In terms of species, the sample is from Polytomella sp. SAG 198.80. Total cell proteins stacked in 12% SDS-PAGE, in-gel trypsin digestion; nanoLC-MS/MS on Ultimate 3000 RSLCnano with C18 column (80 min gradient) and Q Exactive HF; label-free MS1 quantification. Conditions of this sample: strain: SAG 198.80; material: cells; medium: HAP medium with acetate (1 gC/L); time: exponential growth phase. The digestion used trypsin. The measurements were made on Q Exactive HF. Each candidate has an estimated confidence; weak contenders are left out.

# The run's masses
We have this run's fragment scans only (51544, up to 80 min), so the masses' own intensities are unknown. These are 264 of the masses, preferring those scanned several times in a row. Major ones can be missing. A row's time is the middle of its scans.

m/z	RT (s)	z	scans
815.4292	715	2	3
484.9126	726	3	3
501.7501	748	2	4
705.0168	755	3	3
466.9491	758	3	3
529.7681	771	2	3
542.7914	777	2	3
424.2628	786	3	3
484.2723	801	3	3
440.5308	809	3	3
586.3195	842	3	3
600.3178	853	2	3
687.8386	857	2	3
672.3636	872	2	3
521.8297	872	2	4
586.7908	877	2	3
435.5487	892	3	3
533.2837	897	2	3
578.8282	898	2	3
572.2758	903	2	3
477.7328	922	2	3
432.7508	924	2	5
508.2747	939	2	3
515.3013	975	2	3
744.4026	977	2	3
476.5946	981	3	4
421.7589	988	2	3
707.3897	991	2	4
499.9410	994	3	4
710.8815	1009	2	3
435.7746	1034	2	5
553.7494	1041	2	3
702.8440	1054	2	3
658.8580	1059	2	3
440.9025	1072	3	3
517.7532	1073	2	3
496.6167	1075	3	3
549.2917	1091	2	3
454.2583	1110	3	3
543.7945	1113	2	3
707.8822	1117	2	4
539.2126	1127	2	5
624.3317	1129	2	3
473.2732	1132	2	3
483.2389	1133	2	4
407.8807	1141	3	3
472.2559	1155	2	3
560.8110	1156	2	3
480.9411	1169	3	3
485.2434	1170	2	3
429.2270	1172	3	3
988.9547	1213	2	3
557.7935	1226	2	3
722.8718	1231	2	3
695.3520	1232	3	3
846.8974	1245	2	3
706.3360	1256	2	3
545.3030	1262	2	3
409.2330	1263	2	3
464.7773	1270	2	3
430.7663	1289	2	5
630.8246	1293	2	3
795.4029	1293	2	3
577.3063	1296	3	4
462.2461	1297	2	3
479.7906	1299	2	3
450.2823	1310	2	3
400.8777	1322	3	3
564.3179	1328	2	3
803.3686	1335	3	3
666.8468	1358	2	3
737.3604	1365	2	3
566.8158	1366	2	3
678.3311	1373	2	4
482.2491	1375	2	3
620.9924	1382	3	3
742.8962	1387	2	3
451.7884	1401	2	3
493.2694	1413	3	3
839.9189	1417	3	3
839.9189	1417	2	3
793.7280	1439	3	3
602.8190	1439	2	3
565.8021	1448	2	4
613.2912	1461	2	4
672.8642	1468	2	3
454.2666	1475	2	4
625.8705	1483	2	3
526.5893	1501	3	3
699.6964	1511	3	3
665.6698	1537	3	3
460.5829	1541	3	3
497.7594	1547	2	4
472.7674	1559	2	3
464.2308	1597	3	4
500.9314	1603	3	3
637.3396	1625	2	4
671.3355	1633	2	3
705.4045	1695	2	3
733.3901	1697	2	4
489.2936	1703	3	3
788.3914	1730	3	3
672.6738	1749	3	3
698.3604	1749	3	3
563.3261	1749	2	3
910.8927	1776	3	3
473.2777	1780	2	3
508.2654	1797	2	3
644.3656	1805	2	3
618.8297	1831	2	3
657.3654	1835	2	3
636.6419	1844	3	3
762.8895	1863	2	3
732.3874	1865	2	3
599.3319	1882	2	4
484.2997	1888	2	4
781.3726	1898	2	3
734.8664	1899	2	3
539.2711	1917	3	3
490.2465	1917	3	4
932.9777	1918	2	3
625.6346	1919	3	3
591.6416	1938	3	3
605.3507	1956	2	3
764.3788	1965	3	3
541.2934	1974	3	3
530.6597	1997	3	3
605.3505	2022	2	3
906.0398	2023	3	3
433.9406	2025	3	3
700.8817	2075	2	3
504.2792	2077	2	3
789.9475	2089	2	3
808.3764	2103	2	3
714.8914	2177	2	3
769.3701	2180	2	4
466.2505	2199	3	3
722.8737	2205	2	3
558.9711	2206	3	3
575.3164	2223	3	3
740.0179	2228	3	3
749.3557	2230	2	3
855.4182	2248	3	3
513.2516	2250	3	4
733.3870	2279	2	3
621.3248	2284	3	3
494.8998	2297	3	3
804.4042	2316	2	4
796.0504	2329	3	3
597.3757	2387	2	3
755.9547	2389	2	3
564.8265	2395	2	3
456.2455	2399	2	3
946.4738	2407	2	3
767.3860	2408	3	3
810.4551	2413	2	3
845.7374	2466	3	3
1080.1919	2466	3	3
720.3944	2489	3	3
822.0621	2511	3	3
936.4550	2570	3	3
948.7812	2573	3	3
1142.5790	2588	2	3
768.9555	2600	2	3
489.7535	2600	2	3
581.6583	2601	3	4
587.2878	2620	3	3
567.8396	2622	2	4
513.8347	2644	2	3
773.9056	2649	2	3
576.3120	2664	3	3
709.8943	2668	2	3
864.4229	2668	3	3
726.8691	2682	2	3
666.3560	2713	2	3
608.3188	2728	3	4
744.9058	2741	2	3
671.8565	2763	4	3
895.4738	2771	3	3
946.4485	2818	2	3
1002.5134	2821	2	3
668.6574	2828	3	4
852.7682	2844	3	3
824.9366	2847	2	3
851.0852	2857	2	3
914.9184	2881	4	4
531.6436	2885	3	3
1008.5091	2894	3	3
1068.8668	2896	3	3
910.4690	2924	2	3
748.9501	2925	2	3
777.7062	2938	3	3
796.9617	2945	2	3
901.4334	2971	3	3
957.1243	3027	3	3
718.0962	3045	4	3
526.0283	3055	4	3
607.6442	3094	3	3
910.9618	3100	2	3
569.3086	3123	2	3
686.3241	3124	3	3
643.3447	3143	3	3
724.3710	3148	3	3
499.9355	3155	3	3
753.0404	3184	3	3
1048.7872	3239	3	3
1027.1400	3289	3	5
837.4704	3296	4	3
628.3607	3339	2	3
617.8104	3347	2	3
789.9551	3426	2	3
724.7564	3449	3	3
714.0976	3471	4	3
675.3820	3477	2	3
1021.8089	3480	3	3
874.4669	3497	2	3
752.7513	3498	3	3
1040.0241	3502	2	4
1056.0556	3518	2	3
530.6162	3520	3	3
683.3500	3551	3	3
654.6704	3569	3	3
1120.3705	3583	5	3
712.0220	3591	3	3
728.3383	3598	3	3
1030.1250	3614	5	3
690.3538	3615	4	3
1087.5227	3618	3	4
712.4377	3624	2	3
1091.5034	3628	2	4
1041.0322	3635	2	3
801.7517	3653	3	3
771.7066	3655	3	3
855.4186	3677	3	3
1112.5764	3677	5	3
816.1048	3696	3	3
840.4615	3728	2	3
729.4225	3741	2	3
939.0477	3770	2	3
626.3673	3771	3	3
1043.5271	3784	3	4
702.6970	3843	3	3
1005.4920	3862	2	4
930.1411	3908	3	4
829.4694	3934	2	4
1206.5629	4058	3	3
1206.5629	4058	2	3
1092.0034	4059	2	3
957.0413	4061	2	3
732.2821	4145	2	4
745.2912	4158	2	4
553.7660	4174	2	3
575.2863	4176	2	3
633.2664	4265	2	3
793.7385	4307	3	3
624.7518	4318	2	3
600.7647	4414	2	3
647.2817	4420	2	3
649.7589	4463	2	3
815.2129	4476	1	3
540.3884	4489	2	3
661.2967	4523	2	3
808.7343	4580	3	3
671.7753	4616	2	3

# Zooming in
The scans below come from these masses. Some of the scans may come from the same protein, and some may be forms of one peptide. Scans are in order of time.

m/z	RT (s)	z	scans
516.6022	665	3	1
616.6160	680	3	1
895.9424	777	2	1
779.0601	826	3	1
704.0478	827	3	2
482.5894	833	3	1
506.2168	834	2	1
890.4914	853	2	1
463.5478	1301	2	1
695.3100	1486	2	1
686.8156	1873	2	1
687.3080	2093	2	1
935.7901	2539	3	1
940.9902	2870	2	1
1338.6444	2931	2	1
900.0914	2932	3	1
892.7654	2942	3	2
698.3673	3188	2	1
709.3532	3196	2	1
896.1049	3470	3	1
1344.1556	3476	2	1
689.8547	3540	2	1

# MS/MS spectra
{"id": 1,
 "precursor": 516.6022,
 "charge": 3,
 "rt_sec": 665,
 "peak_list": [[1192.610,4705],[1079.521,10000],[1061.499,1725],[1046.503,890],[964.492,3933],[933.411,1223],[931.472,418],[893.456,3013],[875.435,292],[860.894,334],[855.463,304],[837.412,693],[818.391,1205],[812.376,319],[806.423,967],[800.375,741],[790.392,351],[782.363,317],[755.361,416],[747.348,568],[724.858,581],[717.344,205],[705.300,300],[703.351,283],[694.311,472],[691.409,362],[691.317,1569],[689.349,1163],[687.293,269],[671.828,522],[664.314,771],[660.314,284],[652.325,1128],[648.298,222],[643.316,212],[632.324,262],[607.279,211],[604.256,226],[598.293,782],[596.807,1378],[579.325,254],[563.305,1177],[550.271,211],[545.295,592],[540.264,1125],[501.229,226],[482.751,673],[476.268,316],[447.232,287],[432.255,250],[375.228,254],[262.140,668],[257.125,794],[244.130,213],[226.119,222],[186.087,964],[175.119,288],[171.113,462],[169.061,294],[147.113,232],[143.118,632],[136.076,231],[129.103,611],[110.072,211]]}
Peptide call: VAGQIDASDKSTIDK (very high)
Explained peaks: 1079.521 y10; 1192.610 y11; 964.492 y9; 893.456 y8; 1061.499 y10-H2O; 596.807 y11++; 563.305 y5; 689.349 y13++; 652.325 y12-NH3++; 540.264 y10++; 806.423 y7; 186.087 internal-GQ; 257.125 internal-AGQ; 482.751 y9++; 262.140 y2; 143.118 a2; 129.103 y1-H2O; 545.295 y5-H2O; 724.858 y14++; 171.113 b2; 476.268 y4; 447.232 y8++; 375.228 y3; 147.113 y1; 244.130 y2-H2O

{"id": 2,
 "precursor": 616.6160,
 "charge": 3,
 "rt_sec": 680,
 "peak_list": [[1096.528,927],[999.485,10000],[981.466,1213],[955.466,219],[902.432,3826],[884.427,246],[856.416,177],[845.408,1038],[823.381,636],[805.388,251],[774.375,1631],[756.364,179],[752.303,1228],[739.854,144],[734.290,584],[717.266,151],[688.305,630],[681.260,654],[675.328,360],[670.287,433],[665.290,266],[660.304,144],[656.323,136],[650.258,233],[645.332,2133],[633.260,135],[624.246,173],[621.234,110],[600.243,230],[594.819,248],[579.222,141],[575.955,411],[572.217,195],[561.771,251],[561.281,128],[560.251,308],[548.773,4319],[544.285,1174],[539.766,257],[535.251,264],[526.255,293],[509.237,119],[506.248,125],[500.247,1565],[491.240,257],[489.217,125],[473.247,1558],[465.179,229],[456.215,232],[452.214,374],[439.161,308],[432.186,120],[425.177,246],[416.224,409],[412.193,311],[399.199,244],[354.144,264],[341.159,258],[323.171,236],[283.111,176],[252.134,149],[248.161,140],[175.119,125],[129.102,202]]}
Peptide call: M[+15.9949]YQGGAGAPPGAETAGPGSR (very high)
Explained peaks: 999.485 y11; 548.773 y12++; 902.432 y10; 645.332 y7; 774.375 y8; 500.247 y11++; 473.247 y5; 752.303 b8; 981.466 y11-H2O; 544.285 y6; 845.408 y9; 681.260 b7; 688.305 b8-CH4SO; 734.290 b8-H2O; 416.224 y4; 452.214 internal-PPGAE; 439.161 b3; 539.766 y12-H2O++; 491.240 y11-H2O++; 884.427 y10-H2O; 399.199 y4-NH3; 323.171 y7++; 456.215 y5-NH3; 756.364 y8-H2O; 283.111 a2; 624.246 b6; 252.134 internal-PPG; 175.119 y1; 432.186 b4-CH4SO

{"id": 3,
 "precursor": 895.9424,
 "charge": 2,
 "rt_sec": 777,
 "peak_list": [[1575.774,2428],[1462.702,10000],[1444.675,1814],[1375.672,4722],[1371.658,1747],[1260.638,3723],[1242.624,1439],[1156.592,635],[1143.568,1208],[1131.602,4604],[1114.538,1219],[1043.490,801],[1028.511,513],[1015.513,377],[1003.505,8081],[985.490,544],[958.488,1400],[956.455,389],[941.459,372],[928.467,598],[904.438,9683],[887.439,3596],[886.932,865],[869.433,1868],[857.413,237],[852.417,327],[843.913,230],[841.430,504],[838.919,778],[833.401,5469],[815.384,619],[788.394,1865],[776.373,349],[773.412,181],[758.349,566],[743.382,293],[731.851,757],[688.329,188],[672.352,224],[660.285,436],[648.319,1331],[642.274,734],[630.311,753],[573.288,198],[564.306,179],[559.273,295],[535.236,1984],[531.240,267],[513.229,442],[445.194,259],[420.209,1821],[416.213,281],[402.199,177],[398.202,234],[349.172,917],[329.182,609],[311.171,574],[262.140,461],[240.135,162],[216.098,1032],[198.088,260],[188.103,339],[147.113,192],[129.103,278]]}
Peptide call: NTLSDEKVAGQIDASDK (very high)
Explained peaks: 1462.702 y14; 904.438 y9; 1003.505 y10; 833.401 y8; 1375.672 y13; 1131.602 y11; 1260.638 y12; 887.439 b8; 1575.774 y15; 535.236 y5; 869.433 b8-H2O; 420.209 y4; 1242.624 y12-H2O; 958.488 b9; 648.319 y6; 1143.568 b11; 216.098 b2; 349.172 y3; 886.932 p-H2O++; 838.919 y16++; 731.851 y14++; 630.311 y6-H2O; 642.274 b6-H2O; 815.384 y8-H2O; 329.182 b3; 311.171 b3-H2O; 985.490 y10-H2O; 262.140 y2; 513.229 b5-H2O; 660.285 b6; 1015.513 b10; 941.459 b9-NH3; 776.373 y7; 188.103 a2; 416.213 b4; 129.103 y1-H2O; 531.240 b5; 198.088 b2-H2O; 445.194 internal-LSDE; 398.202 b4-H2O; 147.113 y1; 402.199 y4-H2O

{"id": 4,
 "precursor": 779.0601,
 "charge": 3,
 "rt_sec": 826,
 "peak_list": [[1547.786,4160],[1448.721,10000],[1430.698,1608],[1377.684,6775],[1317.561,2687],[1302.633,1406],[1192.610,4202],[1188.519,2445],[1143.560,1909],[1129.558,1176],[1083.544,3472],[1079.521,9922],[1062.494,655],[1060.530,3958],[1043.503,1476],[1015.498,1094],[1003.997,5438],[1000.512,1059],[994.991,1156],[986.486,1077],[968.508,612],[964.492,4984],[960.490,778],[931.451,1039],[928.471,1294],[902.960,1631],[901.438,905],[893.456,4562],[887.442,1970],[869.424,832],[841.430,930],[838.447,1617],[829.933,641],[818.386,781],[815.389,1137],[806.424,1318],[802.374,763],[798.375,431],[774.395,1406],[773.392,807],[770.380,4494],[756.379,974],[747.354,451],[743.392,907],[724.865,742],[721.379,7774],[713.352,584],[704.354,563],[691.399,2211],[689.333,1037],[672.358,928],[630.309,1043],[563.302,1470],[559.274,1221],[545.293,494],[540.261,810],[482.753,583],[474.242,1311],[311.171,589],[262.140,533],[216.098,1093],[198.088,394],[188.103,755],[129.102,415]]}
Compared with scan 3, the neutral mass is about 544.29 Da heavier. The peaks in common include scan 3's b2, b8, b10, b11 and y2. Moved by the same mass: scan 3's y1 to 691.399 (y6 here), y3 to 893.456 (y8 here), y4 to 964.492 (y9 here), y5 to 1079.521 (y10 here), y6 to 1192.610 (y11 here).
Peptide call: NTLSDEKVAGQIDASDKSTIDK (very high)
Explained peaks: 1448.721 y14; 1079.521 y10; 1377.684 y13; 1003.997 y19++; 964.492 y9; 893.456 y8; 1192.610 y11; 1547.786 y15; 1060.530 y20++; 691.399 y6; 887.442 b8; 1143.560 b11; 902.960 y17++; 838.447 y16++; 1430.698 y14-H2O; 563.302 y5; 774.395 y15++; 806.424 y7; 474.242 y9-NH3++; 994.991 y19-H2O++; 1015.498 b10; 216.098 b2; 756.379 b15-H2O++; 869.424 b8-H2O; 540.261 y10++; 773.392 p-NH3+++; 960.490 y18++; 188.103 a2; 724.865 y14++; 1062.494 y10-NH3; 829.933 y16-NH3++; 311.171 b3-H2O; 713.352 b14-NH3++; 482.753 y9++; 262.140 y2; 545.293 y5-H2O; 129.102 y1-H2O; 198.088 b2-H2O

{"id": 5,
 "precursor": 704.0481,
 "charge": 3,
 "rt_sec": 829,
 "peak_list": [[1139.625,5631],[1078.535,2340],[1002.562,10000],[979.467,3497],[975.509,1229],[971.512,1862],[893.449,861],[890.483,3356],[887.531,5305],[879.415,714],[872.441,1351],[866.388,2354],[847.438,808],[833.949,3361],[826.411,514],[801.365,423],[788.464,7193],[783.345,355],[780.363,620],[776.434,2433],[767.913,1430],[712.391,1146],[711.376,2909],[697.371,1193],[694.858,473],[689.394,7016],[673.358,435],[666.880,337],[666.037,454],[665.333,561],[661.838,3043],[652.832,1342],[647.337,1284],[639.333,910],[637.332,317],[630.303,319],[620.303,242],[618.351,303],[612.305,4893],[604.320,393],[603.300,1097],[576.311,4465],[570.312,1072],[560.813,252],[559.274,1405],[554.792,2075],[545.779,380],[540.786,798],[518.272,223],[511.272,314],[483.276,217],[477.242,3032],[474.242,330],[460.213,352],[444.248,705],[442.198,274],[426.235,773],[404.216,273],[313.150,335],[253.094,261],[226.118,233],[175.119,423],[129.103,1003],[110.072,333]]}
Peptide call: DSKLDKGQVHDVVLVGGSTR (very high)
Explained peaks: 1002.562 y10; 788.464 y8; 689.394 y7; 1139.625 y11; 887.531 y9; 612.305 b11++; 576.311 y6; 833.949 y16++; 890.483 y17++; 661.838 b12++; 477.242 y5; 711.376 b13++; 776.434 y15++; 554.792 b10++; 971.512 b9; 767.913 b14++; 559.274 b5; 872.441 b8; 652.832 b12-H2O++; 712.391 y14++; 603.300 b11-H2O++; 570.312 y11++; 426.235 b4-H2O; 444.248 b4; 175.119 y1; 460.213 y5-NH3; 313.150 b3-H2O; 110.072 immonium H; 253.094 internal-HD

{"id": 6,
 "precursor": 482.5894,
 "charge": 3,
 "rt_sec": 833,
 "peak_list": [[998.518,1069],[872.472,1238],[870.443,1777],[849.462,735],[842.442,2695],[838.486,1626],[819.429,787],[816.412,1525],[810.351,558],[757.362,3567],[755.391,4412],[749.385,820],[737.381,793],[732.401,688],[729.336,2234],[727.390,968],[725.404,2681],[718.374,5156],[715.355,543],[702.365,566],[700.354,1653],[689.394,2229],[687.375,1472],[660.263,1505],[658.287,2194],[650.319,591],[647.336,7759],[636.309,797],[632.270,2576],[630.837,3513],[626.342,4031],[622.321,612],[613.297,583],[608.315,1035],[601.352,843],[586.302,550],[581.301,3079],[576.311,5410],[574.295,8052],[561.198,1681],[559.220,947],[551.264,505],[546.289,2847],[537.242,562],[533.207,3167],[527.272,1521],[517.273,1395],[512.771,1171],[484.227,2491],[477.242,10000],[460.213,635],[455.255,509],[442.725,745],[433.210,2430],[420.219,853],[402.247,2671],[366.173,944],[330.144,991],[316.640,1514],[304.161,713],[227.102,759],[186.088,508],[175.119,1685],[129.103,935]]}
Compared with scan 5, the neutral mass is about 664.38 Da lighter. The peaks in common include scan 5's y1, y5, y6 and y7.
Peptide call: GQVHDVVLVGGSTR + a sodium ion in place of a proton (+21.982 Da) (site open) (high)
Explained peaks: 477.242 y5; 576.311 y6; 757.362 b7; 630.837 y12++; 581.301 y11++; 689.394 y7; 658.287 b6; 870.443 b8; 175.119 y1; 512.771 y10++; 559.220 b5; 420.219 y4; 460.213 y5-NH3; 622.321 y12-NH3++; 186.088 b2

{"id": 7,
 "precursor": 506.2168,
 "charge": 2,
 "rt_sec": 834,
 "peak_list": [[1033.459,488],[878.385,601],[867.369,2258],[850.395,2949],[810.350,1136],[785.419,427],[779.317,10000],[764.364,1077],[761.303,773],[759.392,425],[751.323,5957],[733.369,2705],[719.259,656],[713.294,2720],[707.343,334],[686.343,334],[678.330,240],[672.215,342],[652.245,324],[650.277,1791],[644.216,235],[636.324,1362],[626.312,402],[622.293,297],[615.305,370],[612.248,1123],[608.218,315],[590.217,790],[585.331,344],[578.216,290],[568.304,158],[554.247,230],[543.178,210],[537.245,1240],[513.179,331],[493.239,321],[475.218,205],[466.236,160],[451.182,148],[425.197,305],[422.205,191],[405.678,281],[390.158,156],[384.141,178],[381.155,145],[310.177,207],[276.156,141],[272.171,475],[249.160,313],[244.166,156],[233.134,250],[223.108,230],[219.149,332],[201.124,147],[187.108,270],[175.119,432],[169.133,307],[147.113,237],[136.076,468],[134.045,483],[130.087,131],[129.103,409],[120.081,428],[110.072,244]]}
Peptide call: GSGPTVEEVD, carrying a sodium ion in place of a proton (+21.982 Da) at an undetermined site (high)
Explained peaks: 779.317 b8; 751.323 a8; 850.395 a9; 713.294 y6; 867.369 y8; 810.350 y7; 612.248 y5; 761.303 b8-H2O; 878.385 b9; 134.045 y1; 513.179 y4; 384.141 y3

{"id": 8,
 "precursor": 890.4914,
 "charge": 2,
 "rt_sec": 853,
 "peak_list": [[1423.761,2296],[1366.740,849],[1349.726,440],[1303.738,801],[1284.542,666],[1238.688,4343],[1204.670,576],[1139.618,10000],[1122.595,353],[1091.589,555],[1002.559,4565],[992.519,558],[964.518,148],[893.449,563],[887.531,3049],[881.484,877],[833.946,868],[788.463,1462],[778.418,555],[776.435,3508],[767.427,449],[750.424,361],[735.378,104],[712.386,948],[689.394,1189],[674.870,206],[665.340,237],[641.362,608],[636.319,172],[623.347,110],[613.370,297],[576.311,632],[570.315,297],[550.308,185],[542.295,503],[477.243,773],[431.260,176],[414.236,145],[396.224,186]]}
Against scan 5, the neutral mass is about 330.15 Da lighter. The peaks in common include that scan's y8, y9, y10, y11, y11++, y14++, y15++ and y16++. Moved by the same mass: scan 5's b8 to 542.295 (b5 here), b9 to 641.362 (b6 here).
Peptide call: LDKGQVHDVVLVGGSTR (very high)
Explained peaks: 1139.618 y11; 1002.559 y10; 1238.688 y12; 776.435 y15++; 887.531 y9; 1423.761 y14; 788.463 y8; 689.394 y7; 712.386 y14++; 881.484 p-H2O++; 833.946 y16++; 1366.740 y13; 1303.738 b12; 477.243 y5; 576.311 y6; 641.362 b6; 1204.670 b11; 893.449 b8; 992.519 b9; 778.418 b7; 1091.589 b10; 542.295 b5; 767.427 y15-H2O++; 1349.726 y13-NH3; 750.424 a7; 1122.595 y11-NH3; 570.315 y11++; 613.370 a6; 674.870 y13-H2O++; 396.224 b4-H2O; 964.518 a9; 414.236 b4; 623.347 b6-H2O

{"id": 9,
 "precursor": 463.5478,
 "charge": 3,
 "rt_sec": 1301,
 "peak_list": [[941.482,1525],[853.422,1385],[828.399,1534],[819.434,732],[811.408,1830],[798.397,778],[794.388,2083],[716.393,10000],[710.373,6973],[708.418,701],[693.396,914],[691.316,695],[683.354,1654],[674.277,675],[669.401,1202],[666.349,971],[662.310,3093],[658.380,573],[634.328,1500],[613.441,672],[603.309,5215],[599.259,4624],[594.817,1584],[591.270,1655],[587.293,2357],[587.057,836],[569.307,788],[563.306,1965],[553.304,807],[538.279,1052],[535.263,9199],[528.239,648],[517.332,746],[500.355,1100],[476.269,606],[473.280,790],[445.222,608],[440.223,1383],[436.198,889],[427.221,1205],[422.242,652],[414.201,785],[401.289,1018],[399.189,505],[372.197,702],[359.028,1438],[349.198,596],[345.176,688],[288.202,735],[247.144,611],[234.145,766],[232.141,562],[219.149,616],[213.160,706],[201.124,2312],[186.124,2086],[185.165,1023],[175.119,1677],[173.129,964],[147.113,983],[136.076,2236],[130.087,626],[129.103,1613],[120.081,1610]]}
Peptide call: NGLENYVYNM[+15.9949]R (high)
Explained peaks: 535.263 y4-CH4SO; 599.259 y4; 136.076 immonium Y; 175.119 y1; 634.328 y5-CH4SO; 436.198 y3; 414.201 b4; 372.197 y3-CH4SO; 691.316 b6; 674.277 b6-NH3; 528.239 b5

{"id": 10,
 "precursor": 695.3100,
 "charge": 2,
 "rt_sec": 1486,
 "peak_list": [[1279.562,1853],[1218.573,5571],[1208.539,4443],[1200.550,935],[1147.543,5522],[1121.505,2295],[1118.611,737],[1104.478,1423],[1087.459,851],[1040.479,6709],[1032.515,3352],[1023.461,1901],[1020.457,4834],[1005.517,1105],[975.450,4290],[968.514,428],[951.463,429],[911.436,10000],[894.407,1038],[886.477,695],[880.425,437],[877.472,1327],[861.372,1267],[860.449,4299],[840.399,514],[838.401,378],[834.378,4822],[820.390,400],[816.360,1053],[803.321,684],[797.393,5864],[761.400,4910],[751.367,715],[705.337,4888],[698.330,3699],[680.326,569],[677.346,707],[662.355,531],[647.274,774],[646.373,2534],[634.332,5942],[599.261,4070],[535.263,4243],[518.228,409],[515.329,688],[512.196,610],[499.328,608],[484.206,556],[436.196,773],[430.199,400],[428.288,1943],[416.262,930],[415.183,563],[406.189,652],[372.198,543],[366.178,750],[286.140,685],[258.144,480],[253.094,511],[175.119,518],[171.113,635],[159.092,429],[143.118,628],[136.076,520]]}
Against scan 9, the neutral mass is about 0.98 Da heavier. The peaks in common include that scan's y1, y3 and y4. Moved by the same mass: that scan's b4 to 415.183.
Peptide call: N[+0.9840]GLENYVYNM[+15.9949]R (high)
Explained peaks: 911.436 y7-CH4SO; 1040.479 y8-CH4SO; 634.332 y5-CH4SO; 797.393 y6-CH4SO; 535.263 y4-CH4SO; 599.261 y4; 698.330 y5; 1104.478 y8; 1087.459 y8-NH3; 436.196 y3; 286.140 b3; 512.196 b5-NH3; 415.183 b4; 372.198 y3-CH4SO; 136.076 immonium Y; 175.119 y1; 258.144 a3

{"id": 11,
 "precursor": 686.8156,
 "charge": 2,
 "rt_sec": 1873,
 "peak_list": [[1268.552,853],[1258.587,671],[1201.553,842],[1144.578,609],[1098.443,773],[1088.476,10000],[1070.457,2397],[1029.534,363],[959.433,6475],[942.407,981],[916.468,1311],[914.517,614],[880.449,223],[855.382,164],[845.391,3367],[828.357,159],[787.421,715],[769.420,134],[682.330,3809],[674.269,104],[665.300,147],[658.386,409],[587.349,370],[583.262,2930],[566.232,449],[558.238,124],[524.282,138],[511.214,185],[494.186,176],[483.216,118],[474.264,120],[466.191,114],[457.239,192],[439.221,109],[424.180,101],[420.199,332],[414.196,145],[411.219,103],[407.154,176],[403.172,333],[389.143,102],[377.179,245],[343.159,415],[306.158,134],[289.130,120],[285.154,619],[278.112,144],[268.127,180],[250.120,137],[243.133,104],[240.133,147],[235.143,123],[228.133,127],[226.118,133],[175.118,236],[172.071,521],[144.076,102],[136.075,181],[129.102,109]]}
Compared with scan 9, this peptide measures about 16.00 Da lighter. The peaks in common include scan 9's b4 and y1. Moved by the same mass: that scan's y3 to 420.199, y4 to 583.262.
Peptide call: NGLENYVYNMR (very high)
Explained peaks: 1088.476 y8; 959.433 y7; 682.330 y5; 845.391 y6; 583.262 y4; 1070.457 y8-H2O; 942.407 y7-NH3; 1201.553 y9; 1258.587 y10; 285.154 b3; 172.071 b2; 566.232 y4-NH3; 403.172 y3-NH3; 420.199 y3; 377.179 internal-NYV; 175.118 y1; 511.214 b5-NH3; 136.075 immonium Y; 268.127 b3-NH3; 407.154 internal-ENY; 665.300 y5-NH3; 414.196 b4; 278.112 internal-NY; 306.158 y2; 289.130 y2-NH3; 674.269 b6-NH3; 243.133 internal-LE; 389.143 internal-ENY-H2O; 144.076 a2
Probable second peptide in the scan: LNDLEEALQQAK/2 at m/z 686.35, with 228.133 b2; 343.159 b3; 474.264 y4; 587.349 y5; 658.386 y6; 787.421 y7; 916.468 y8; 1144.578 y10

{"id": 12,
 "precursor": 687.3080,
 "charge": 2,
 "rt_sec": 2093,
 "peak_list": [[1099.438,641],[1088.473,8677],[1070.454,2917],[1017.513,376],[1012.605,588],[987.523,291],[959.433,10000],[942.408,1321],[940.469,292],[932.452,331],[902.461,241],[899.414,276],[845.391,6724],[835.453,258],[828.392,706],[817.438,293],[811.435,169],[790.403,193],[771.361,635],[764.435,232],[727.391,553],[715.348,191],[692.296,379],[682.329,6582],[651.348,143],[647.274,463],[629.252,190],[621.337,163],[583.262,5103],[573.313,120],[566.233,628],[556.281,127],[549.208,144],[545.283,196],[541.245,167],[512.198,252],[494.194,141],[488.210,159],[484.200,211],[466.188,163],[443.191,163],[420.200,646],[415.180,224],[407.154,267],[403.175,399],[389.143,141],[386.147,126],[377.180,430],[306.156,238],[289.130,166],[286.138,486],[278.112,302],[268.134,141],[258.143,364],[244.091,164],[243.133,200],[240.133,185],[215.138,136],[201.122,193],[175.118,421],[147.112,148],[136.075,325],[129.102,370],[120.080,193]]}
Relative to scan 11, this peptide measures about 0.98 Da heavier. Recurring here: that scan's y1, y2, y3, y4, y5, y6, y7 and y8. Moved by the same mass: scan 11's b3 to 286.138, b4 to 415.180.
Peptide call: N[+0.9840]GLENYVYNMR (very high)
Explained peaks: 959.433 y7; 1088.473 y8; 845.391 y6; 682.329 y5; 583.262 y4; 942.408 y7-NH3; 420.200 y3; 566.233 y4-NH3; 286.138 b3; 377.180 internal-NYV; 175.118 y1; 403.175 y3-NH3; 258.143 a3; 136.075 immonium Y; 278.112 internal-NY; 407.154 internal-ENY; 512.198 b5-NH3; 306.156 y2; 415.180 b4; 243.133 internal-LE; 289.130 y2-NH3; 244.091 internal-EN; 389.143 internal-ENY-H2O; 215.138 internal-LE-CO

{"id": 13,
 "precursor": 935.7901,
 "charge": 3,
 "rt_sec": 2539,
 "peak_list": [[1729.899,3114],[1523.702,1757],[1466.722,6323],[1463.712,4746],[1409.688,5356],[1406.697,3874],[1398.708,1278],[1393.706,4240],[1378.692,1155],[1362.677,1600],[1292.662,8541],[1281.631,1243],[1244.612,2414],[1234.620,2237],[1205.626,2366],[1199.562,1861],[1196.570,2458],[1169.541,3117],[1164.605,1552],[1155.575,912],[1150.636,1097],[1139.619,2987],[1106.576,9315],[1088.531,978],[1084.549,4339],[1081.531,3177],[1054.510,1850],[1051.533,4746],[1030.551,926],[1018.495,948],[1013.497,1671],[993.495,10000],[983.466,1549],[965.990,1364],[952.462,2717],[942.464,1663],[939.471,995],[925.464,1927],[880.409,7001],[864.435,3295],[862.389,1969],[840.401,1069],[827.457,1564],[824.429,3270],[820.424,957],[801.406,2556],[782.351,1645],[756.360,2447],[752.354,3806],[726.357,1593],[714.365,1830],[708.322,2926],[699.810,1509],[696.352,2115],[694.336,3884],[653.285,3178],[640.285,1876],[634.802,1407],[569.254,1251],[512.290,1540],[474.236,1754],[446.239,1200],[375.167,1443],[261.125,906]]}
Peptide call: KEQVFSTYADNQTSVLIQVYEGER with an M+1 precursor (low); KEQVFSTYADN[+0.9840]QTSVLIQVYEGER (very low); KEQVFSTYADNQ[+0.9840]TSVLIQVYEGER (very low)
A deamidated peptide is hard to tell from a heavier isotope of the unmodified one.
Explained peaks for the leading candidate: 993.495 y8; 1106.576 y9; 1292.662 y11; 880.409 y7; 1393.706 y12; 752.354 y6; 653.285 y5; 1169.541 b10; 1205.626 y10; 862.389 y7-H2O; 1054.510 b9; 983.466 b8; 820.424 b7; 1018.495 b18-NH3++

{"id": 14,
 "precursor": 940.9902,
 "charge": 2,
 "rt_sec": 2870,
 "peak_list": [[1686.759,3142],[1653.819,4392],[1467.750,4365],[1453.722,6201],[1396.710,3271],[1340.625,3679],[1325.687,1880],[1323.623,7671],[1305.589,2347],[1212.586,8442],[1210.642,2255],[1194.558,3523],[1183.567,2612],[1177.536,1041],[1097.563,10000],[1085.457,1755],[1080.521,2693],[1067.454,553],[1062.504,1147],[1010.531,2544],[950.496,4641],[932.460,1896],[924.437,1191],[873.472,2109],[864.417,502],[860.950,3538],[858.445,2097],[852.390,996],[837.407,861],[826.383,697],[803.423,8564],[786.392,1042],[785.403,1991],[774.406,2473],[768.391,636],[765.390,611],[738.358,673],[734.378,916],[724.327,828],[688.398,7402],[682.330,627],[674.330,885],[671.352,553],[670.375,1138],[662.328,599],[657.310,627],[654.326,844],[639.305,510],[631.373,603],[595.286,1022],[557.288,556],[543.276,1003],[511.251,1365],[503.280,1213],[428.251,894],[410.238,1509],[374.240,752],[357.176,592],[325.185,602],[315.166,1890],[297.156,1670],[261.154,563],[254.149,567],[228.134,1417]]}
Peptide call: VQSLLQDFFN[+0.9840]GKELNK (very high)
Explained peaks: 1097.563 y9; 803.423 y7; 1212.586 y10; 1323.623 y11-NH3; 688.398 y6; 1453.722 y12; 950.496 y8; 1653.819 y14; 1340.625 y11; 1194.558 y10-H2O; 1080.521 y9-NH3; 785.403 y7-H2O; 932.460 p-NH3++; 315.166 b3; 297.156 b3-H2O; 410.238 b4-H2O; 228.134 b2; 503.280 y4; 670.375 y6-H2O; 786.392 y7-NH3; 428.251 b4; 374.240 y3; 631.373 y5; 662.328 y11-NH3++; 357.176 internal-LQD; 261.154 y2

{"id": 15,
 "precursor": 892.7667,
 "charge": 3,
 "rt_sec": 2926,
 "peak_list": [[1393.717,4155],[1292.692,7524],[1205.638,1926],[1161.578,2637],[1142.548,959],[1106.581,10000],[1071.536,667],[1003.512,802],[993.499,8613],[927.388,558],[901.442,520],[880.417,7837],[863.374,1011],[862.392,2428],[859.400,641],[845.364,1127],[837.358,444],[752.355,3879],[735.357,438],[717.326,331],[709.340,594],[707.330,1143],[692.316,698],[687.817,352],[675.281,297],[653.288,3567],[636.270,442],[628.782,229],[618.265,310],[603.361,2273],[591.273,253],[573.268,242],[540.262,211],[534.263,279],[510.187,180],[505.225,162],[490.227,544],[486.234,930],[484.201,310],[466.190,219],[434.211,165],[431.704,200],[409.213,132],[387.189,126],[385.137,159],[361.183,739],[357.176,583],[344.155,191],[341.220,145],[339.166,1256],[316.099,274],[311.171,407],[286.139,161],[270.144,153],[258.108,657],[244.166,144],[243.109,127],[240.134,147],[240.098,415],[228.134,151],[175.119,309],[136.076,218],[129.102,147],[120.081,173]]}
Peptide call: EQVFSTYADNQTSVLIQVYEGER (very high)
Explained peaks: 1106.581 y9; 993.499 y8; 880.417 y7; 1292.692 y11; 1393.717 y12; 752.355 y6; 653.288 y5; 862.392 y7-H2O; 1205.638 y10; 339.166 b3-H2O; 486.234 b4-H2O; 361.183 y3; 692.316 b6; 258.108 b2; 357.176 b3; 490.227 y4; 636.270 y5-NH3; 240.098 b2-H2O; 175.119 y1; 591.273 b5; 573.268 b5-H2O; 136.076 immonium Y; 431.704 y7-H2O++; 344.155 y3-NH3; 120.081 immonium F; 228.134 internal-QV; 341.220 internal-IQV; 243.109 internal-NQ

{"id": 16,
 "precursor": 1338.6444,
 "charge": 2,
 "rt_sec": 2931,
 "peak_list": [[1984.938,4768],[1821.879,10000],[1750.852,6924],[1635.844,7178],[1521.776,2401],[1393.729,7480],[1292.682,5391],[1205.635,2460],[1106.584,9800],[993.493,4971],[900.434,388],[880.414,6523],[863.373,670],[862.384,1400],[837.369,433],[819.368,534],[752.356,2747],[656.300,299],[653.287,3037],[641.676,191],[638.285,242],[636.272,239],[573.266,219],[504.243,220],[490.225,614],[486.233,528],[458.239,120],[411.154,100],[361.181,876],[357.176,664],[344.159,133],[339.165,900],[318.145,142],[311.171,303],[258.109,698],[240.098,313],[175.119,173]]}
Same neutral mass as scan 15, in a different charge state and at about the same time. Shared peaks include scan 15's y5, y6, y7, y8, y9, y10, y11 and y12.
Peptide call: EQVFSTYADNQTSVLIQVYEGER (very high)
Explained peaks: 1821.879 y16; 1106.584 y9; 1393.729 y12; 1635.844 y14; 1750.852 y15; 880.414 y7; 1292.682 y11; 993.493 y8; 1984.938 y17; 653.287 y5; 752.356 y6; 1205.635 y10; 1521.776 y13; 339.165 b3-H2O; 361.181 y3; 258.109 b2; 357.176 b3; 490.225 y4; 486.233 b4-H2O; 837.369 b7-H2O; 240.098 b2-H2O; 504.243 b4; 573.266 b5-H2O; 175.119 y1; 344.159 y3-NH3

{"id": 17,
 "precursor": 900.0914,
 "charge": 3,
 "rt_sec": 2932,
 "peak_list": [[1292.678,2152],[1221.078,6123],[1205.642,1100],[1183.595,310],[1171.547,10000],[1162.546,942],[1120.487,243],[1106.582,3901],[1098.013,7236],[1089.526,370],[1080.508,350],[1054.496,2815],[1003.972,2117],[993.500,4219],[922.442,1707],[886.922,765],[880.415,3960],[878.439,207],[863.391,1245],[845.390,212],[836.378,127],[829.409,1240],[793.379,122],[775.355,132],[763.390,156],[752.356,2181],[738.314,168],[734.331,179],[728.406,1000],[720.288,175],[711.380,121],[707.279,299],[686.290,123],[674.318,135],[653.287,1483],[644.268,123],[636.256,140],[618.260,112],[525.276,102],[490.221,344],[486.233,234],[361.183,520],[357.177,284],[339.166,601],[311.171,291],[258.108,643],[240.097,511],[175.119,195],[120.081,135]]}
Relative to scan 15, this peptide measures about 21.97 Da heavier. Shared peaks include that scan's y4, y5, y6, y7, y8, y9, y10 and y11.
Peptide call: EQVFSTYADNQTSVLIQVYEGER + a sodium ion in place of a proton (+21.982 Da) (site open) (high)
Explained peaks: 1171.547 y20++; 1098.013 y19++; 1221.078 y21++; 993.500 y8; 880.415 y7; 1106.582 y9; 1054.496 y18++; 752.356 y6; 1292.678 y11; 1003.972 y17++; 922.442 y16++; 653.287 y5; 863.391 y7-NH3; 1205.642 y10; 1162.546 y20-H2O++; 886.922 y15++; 258.108 b2; 339.166 b3-H2O; 361.183 y3; 240.097 b2-H2O; 490.221 y4; 357.177 b3; 486.233 b4-H2O; 175.119 y1; 636.256 y5-NH3; 674.318 b6-H2O; 120.081 immonium F

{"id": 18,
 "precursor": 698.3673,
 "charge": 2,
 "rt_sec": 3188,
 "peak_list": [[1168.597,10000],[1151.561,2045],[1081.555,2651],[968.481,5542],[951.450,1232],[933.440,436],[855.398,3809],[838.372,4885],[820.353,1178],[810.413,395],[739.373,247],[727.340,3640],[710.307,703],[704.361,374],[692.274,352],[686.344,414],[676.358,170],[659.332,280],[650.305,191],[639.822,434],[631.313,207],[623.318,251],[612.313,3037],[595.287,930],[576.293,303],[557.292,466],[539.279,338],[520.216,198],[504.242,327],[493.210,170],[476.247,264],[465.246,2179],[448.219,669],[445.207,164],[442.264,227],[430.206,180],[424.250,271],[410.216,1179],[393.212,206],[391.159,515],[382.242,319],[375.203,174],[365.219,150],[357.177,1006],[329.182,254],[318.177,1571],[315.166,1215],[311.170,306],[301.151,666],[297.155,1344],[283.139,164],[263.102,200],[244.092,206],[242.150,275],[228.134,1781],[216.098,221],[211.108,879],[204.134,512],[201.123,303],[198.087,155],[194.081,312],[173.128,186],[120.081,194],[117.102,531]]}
Compared with scan 14, this peptide measures about 485.25 Da lighter. Recurring here: scan 14's b2 and b3. Moved by the same mass: that scan's y7 to 318.177 (y3 here), y8 to 465.246 (y4 here), y9 to 612.313 (y5 here), y10 to 727.340 (y6 here), y11 to 855.398 (y7 here).
Peptide call: VQSLLQDFFNGK (very high)
Explained peaks: 1168.597 y10; 968.481 y8; 838.372 y7-NH3; 855.398 y7; 727.340 y6; 612.313 y5; 465.246 y4; 228.134 b2; 318.177 y3; 297.155 b3-H2O; 951.450 y8-NH3; 315.166 b3; 357.177 internal-LQD; 595.287 y5-NH3; 211.108 b2-NH3; 710.307 y6-NH3; 448.219 y4-NH3; 301.151 y3-NH3; 391.159 internal-QDF; 204.134 y2; 639.822 y11-H2O++; 504.242 internal-LQDF; 311.170 internal-QSL-H2O; 201.123 internal-SL; 576.293 y10-NH3++; 242.150 internal-LQ; 329.182 internal-QSL; 442.264 internal-QSLL; 216.098 internal-QS; 244.092 internal-QD; 263.102 internal-DF; 120.081 immonium F; 173.128 internal-SL-CO; 198.087 internal-QS-H2O

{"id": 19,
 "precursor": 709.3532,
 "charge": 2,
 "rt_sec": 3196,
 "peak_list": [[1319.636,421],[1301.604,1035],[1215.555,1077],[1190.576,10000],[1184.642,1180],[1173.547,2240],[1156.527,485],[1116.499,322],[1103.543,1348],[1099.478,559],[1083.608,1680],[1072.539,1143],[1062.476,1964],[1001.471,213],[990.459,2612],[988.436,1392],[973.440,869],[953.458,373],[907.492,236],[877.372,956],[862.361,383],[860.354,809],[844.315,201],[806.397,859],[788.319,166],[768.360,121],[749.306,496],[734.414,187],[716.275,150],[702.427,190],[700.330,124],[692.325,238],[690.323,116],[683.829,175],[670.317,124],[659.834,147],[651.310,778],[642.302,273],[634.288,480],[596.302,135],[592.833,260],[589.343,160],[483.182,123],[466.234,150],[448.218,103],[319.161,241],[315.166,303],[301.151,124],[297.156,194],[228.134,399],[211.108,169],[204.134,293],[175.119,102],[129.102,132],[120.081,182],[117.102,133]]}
Against scan 18, this peptide measures about 21.97 Da heavier. The peaks in common include that scan's b2, b3 and y2. Moved by the same mass: that scan's y6 to 749.306, y7 to 877.372, y8 to 990.459, y10 to 1190.576.
Peptide call: VQSLLQDFFNGK plus a sodium ion in place of a proton (+21.982 Da), site not determined (high)
Explained peaks: 1190.576 y10; 990.459 y8; 1173.547 y10-NH3; 1103.543 y9; 1301.604 y11-NH3; 877.372 y7; 973.440 y8-NH3; 806.397 b7; 860.354 y7-NH3; 651.310 y11-NH3++; 749.306 y6; 228.134 b2; 953.458 b8; 315.166 b3; 204.134 y2; 297.156 b3-H2O; 120.081 immonium F; 211.108 b2-NH3; 659.834 y11++; 129.102 y1-H2O; 301.151 y3-NH3; 448.218 y4-NH3

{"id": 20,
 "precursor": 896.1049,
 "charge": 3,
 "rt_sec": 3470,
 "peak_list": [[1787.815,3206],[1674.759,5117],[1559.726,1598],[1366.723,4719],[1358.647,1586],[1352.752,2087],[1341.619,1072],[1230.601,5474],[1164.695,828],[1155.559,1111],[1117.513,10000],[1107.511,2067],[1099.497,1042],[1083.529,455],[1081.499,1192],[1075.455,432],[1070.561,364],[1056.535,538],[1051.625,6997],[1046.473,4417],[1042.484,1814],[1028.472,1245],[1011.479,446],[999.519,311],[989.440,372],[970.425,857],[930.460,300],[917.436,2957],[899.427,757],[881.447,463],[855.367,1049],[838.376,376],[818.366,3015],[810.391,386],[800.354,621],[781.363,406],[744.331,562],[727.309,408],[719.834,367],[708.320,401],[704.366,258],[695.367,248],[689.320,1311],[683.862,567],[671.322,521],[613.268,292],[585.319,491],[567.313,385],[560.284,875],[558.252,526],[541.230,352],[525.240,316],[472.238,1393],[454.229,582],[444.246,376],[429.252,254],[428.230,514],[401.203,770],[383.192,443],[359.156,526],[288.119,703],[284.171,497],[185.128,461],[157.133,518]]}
Peptide call: ALTDAIQWLDSNQLAEVEEFEHK (very high)
Explained peaks: 1117.513 y9; 1230.601 y10; 1674.759 y14; 1046.473 y8; 818.366 y6; 917.436 y7; 1042.484 y17-H2O++; 1559.726 y13; 1358.647 y11; 472.238 b5; 689.320 y5; 1028.472 y8-H2O; 1341.619 y11-NH3; 1099.497 y9-H2O; 560.284 y4; 401.203 b4; 899.427 y7-H2O; 288.119 internal-TDA; 800.354 y6-H2O; 454.229 b5-H2O; 671.322 y5-H2O; 157.133 a2; 428.230 internal-IQW; 284.171 y2; 585.319 b6; 881.447 b8-H2O; 185.128 b2; 383.192 b4-H2O; 567.313 b6-H2O; 444.246 a5; 695.367 b7-H2O

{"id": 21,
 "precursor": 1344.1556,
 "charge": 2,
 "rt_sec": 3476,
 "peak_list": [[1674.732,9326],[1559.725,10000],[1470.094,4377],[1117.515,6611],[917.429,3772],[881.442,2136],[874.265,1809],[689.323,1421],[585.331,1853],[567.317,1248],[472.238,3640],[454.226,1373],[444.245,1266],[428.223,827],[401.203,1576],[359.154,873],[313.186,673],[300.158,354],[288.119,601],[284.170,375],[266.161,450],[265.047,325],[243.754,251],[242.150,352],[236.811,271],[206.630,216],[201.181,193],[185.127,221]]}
Peptide call: ALTDAIQWLDSNQLAEVEEFEHK with an M+1 precursor (high)
Explained peaks: 1559.725 y13; 1674.732 y14; 1117.515 y9; 917.429 y7; 472.238 b5; 881.442 b8-H2O; 401.203 b4; 689.323 y5; 454.226 b5-H2O; 444.245 a5; 567.317 b6-H2O; 428.223 internal-IQW; 313.186 internal-AIQ; 288.119 internal-TDA; 266.161 y2-H2O; 284.170 y2; 242.150 internal-IQ; 185.127 b2

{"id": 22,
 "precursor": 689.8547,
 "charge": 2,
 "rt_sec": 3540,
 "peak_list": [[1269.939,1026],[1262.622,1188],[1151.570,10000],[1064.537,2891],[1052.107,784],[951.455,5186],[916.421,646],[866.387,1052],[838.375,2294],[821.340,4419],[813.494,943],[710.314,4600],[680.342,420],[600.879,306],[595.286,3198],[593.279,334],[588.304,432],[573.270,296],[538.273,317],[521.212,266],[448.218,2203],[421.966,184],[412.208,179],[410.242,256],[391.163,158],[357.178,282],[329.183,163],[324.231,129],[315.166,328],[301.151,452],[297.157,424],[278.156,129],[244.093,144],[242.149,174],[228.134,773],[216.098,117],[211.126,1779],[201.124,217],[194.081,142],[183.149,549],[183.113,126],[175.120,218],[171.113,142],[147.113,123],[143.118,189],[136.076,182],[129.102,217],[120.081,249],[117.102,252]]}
Compared with scan 18, the neutral mass is about 17.03 Da lighter. The peaks in common include scan 18's b2 and b3. Moved by the same mass: that scan's y3 to 301.151, y4 to 448.218, y5 to 595.286, y6 to 710.314, y7 to 838.375.
Peptide call: VQSLLQDFFN[-17.0265]GK (moderate)
Explained peaks: 1151.570 y10; 951.455 y8; 710.314 y6; 821.340 y7-NH3; 595.286 y5; 1064.537 y9; 838.375 y7; 448.218 y4; 228.134 b2; 301.151 y3; 297.157 b3-H2O; 315.166 b3; 357.178 internal-LQD; 410.242 b4-H2O; 120.081 immonium F; 201.124 internal-SL; 129.102 y1-H2O; 242.149 internal-LQ; 329.183 internal-QSL; 391.163 internal-QDF; 244.093 internal-QD; 183.113 internal-SL-H2O; 147.113 y1; 216.098 internal-QS

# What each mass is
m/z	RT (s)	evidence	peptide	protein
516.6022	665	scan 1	VAGQIDASDKSTIDK	Heat shock protein 70 (A0A7S0YS78)
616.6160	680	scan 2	M[+15.9949]YQGGAGAPPGAETAGPGSR	Heat shock protein 70 (A0A7S0YS78)
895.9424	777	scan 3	NTLSDEKVAGQIDASDK	Heat shock protein 70 (A0A7S0YS78)
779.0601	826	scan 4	NTLSDEKVAGQIDASDKSTIDK	Heat shock protein 70 (A0A7S0YS78)
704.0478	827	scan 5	DSKLDKGQVHDVVLVGGSTR	Heat shock protein 70 (A0A7S0YS78)
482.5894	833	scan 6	GQVHDVVLVGGSTR and a sodium ion in place of a proton (+21.982 Da), position not fixed by the fragments	Heat shock protein 70 (A0A7S0YS78)
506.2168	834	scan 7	GSGPTVEEVD with a sodium ion in place of a proton (+21.982 Da); the site is not settled	Heat shock protein 70 (A0A7S0YS78)
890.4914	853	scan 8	LDKGQVHDVVLVGGSTR	Heat shock protein 70 (A0A7S0YS78)
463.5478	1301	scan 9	NGLENYVYNM[+15.9949]R	Heat shock protein 70 (A0A7S0YS78)
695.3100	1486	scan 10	N[+0.9840]GLENYVYNM[+15.9949]R	Heat shock protein 70 (A0A7S0YS78)
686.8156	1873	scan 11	NGLENYVYNMR	Heat shock protein 70 (A0A7S0YS78)
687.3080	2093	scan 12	N[+0.9840]GLENYVYNMR	Heat shock protein 70 (A0A7S0YS78)
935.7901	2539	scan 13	KEQVFSTYADNQTSVLIQVYEGER with an M+1 precursor (uncertain)	Heat shock protein 70 (A0A7S0YS78)
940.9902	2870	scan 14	VQSLLQDFFN[+0.9840]GKELNK	Heat shock protein 70 (A0A7S0YS78)
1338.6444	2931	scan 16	EQVFSTYADNQTSVLIQVYEGER	Heat shock protein 70 (A0A7S0YS78)
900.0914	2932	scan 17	EQVFSTYADNQTSVLIQVYEGER with a sodium ion in place of a proton (+21.982 Da) (unlocalised)	Heat shock protein 70 (A0A7S0YS78)
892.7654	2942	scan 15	EQVFSTYADNQTSVLIQVYEGER	Heat shock protein 70 (A0A7S0YS78)
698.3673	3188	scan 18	VQSLLQDFFNGK	Heat shock protein 70 (A0A7S0YS78)
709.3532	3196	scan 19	VQSLLQDFFNGK + a sodium ion in place of a proton (+21.982 Da) (site open)	Heat shock protein 70 (A0A7S0YS78)
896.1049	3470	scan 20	ALTDAIQWLDSNQLAEVEEFEHK	Heat shock protein 70 (A0A7S0YS78)
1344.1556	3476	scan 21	ALTDAIQWLDSNQLAEVEEFEHK with an M+1 precursor	Heat shock protein 70 (A0A7S0YS78)
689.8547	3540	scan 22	VQSLLQDFFN[-17.0265]GK (uncertain)	Heat shock protein 70 (A0A7S0YS78), if the peptide is right

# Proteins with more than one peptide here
- Scans 1, 2, 3, 4, 5, 6, 7, 8, 9, 10, 11, 12, 13, 14, 15, 16, 17, 18, 19, 20 and 21: 14 peptides of Heat shock protein 70 (PPAR00522_LOCUS20718, A0A7S0YS78, Polytomella parva). These scans cover residues 329-348, 352-367, 430-453, 546-601 and 616-645 of its 645 residues. Scan 22 may belong here too.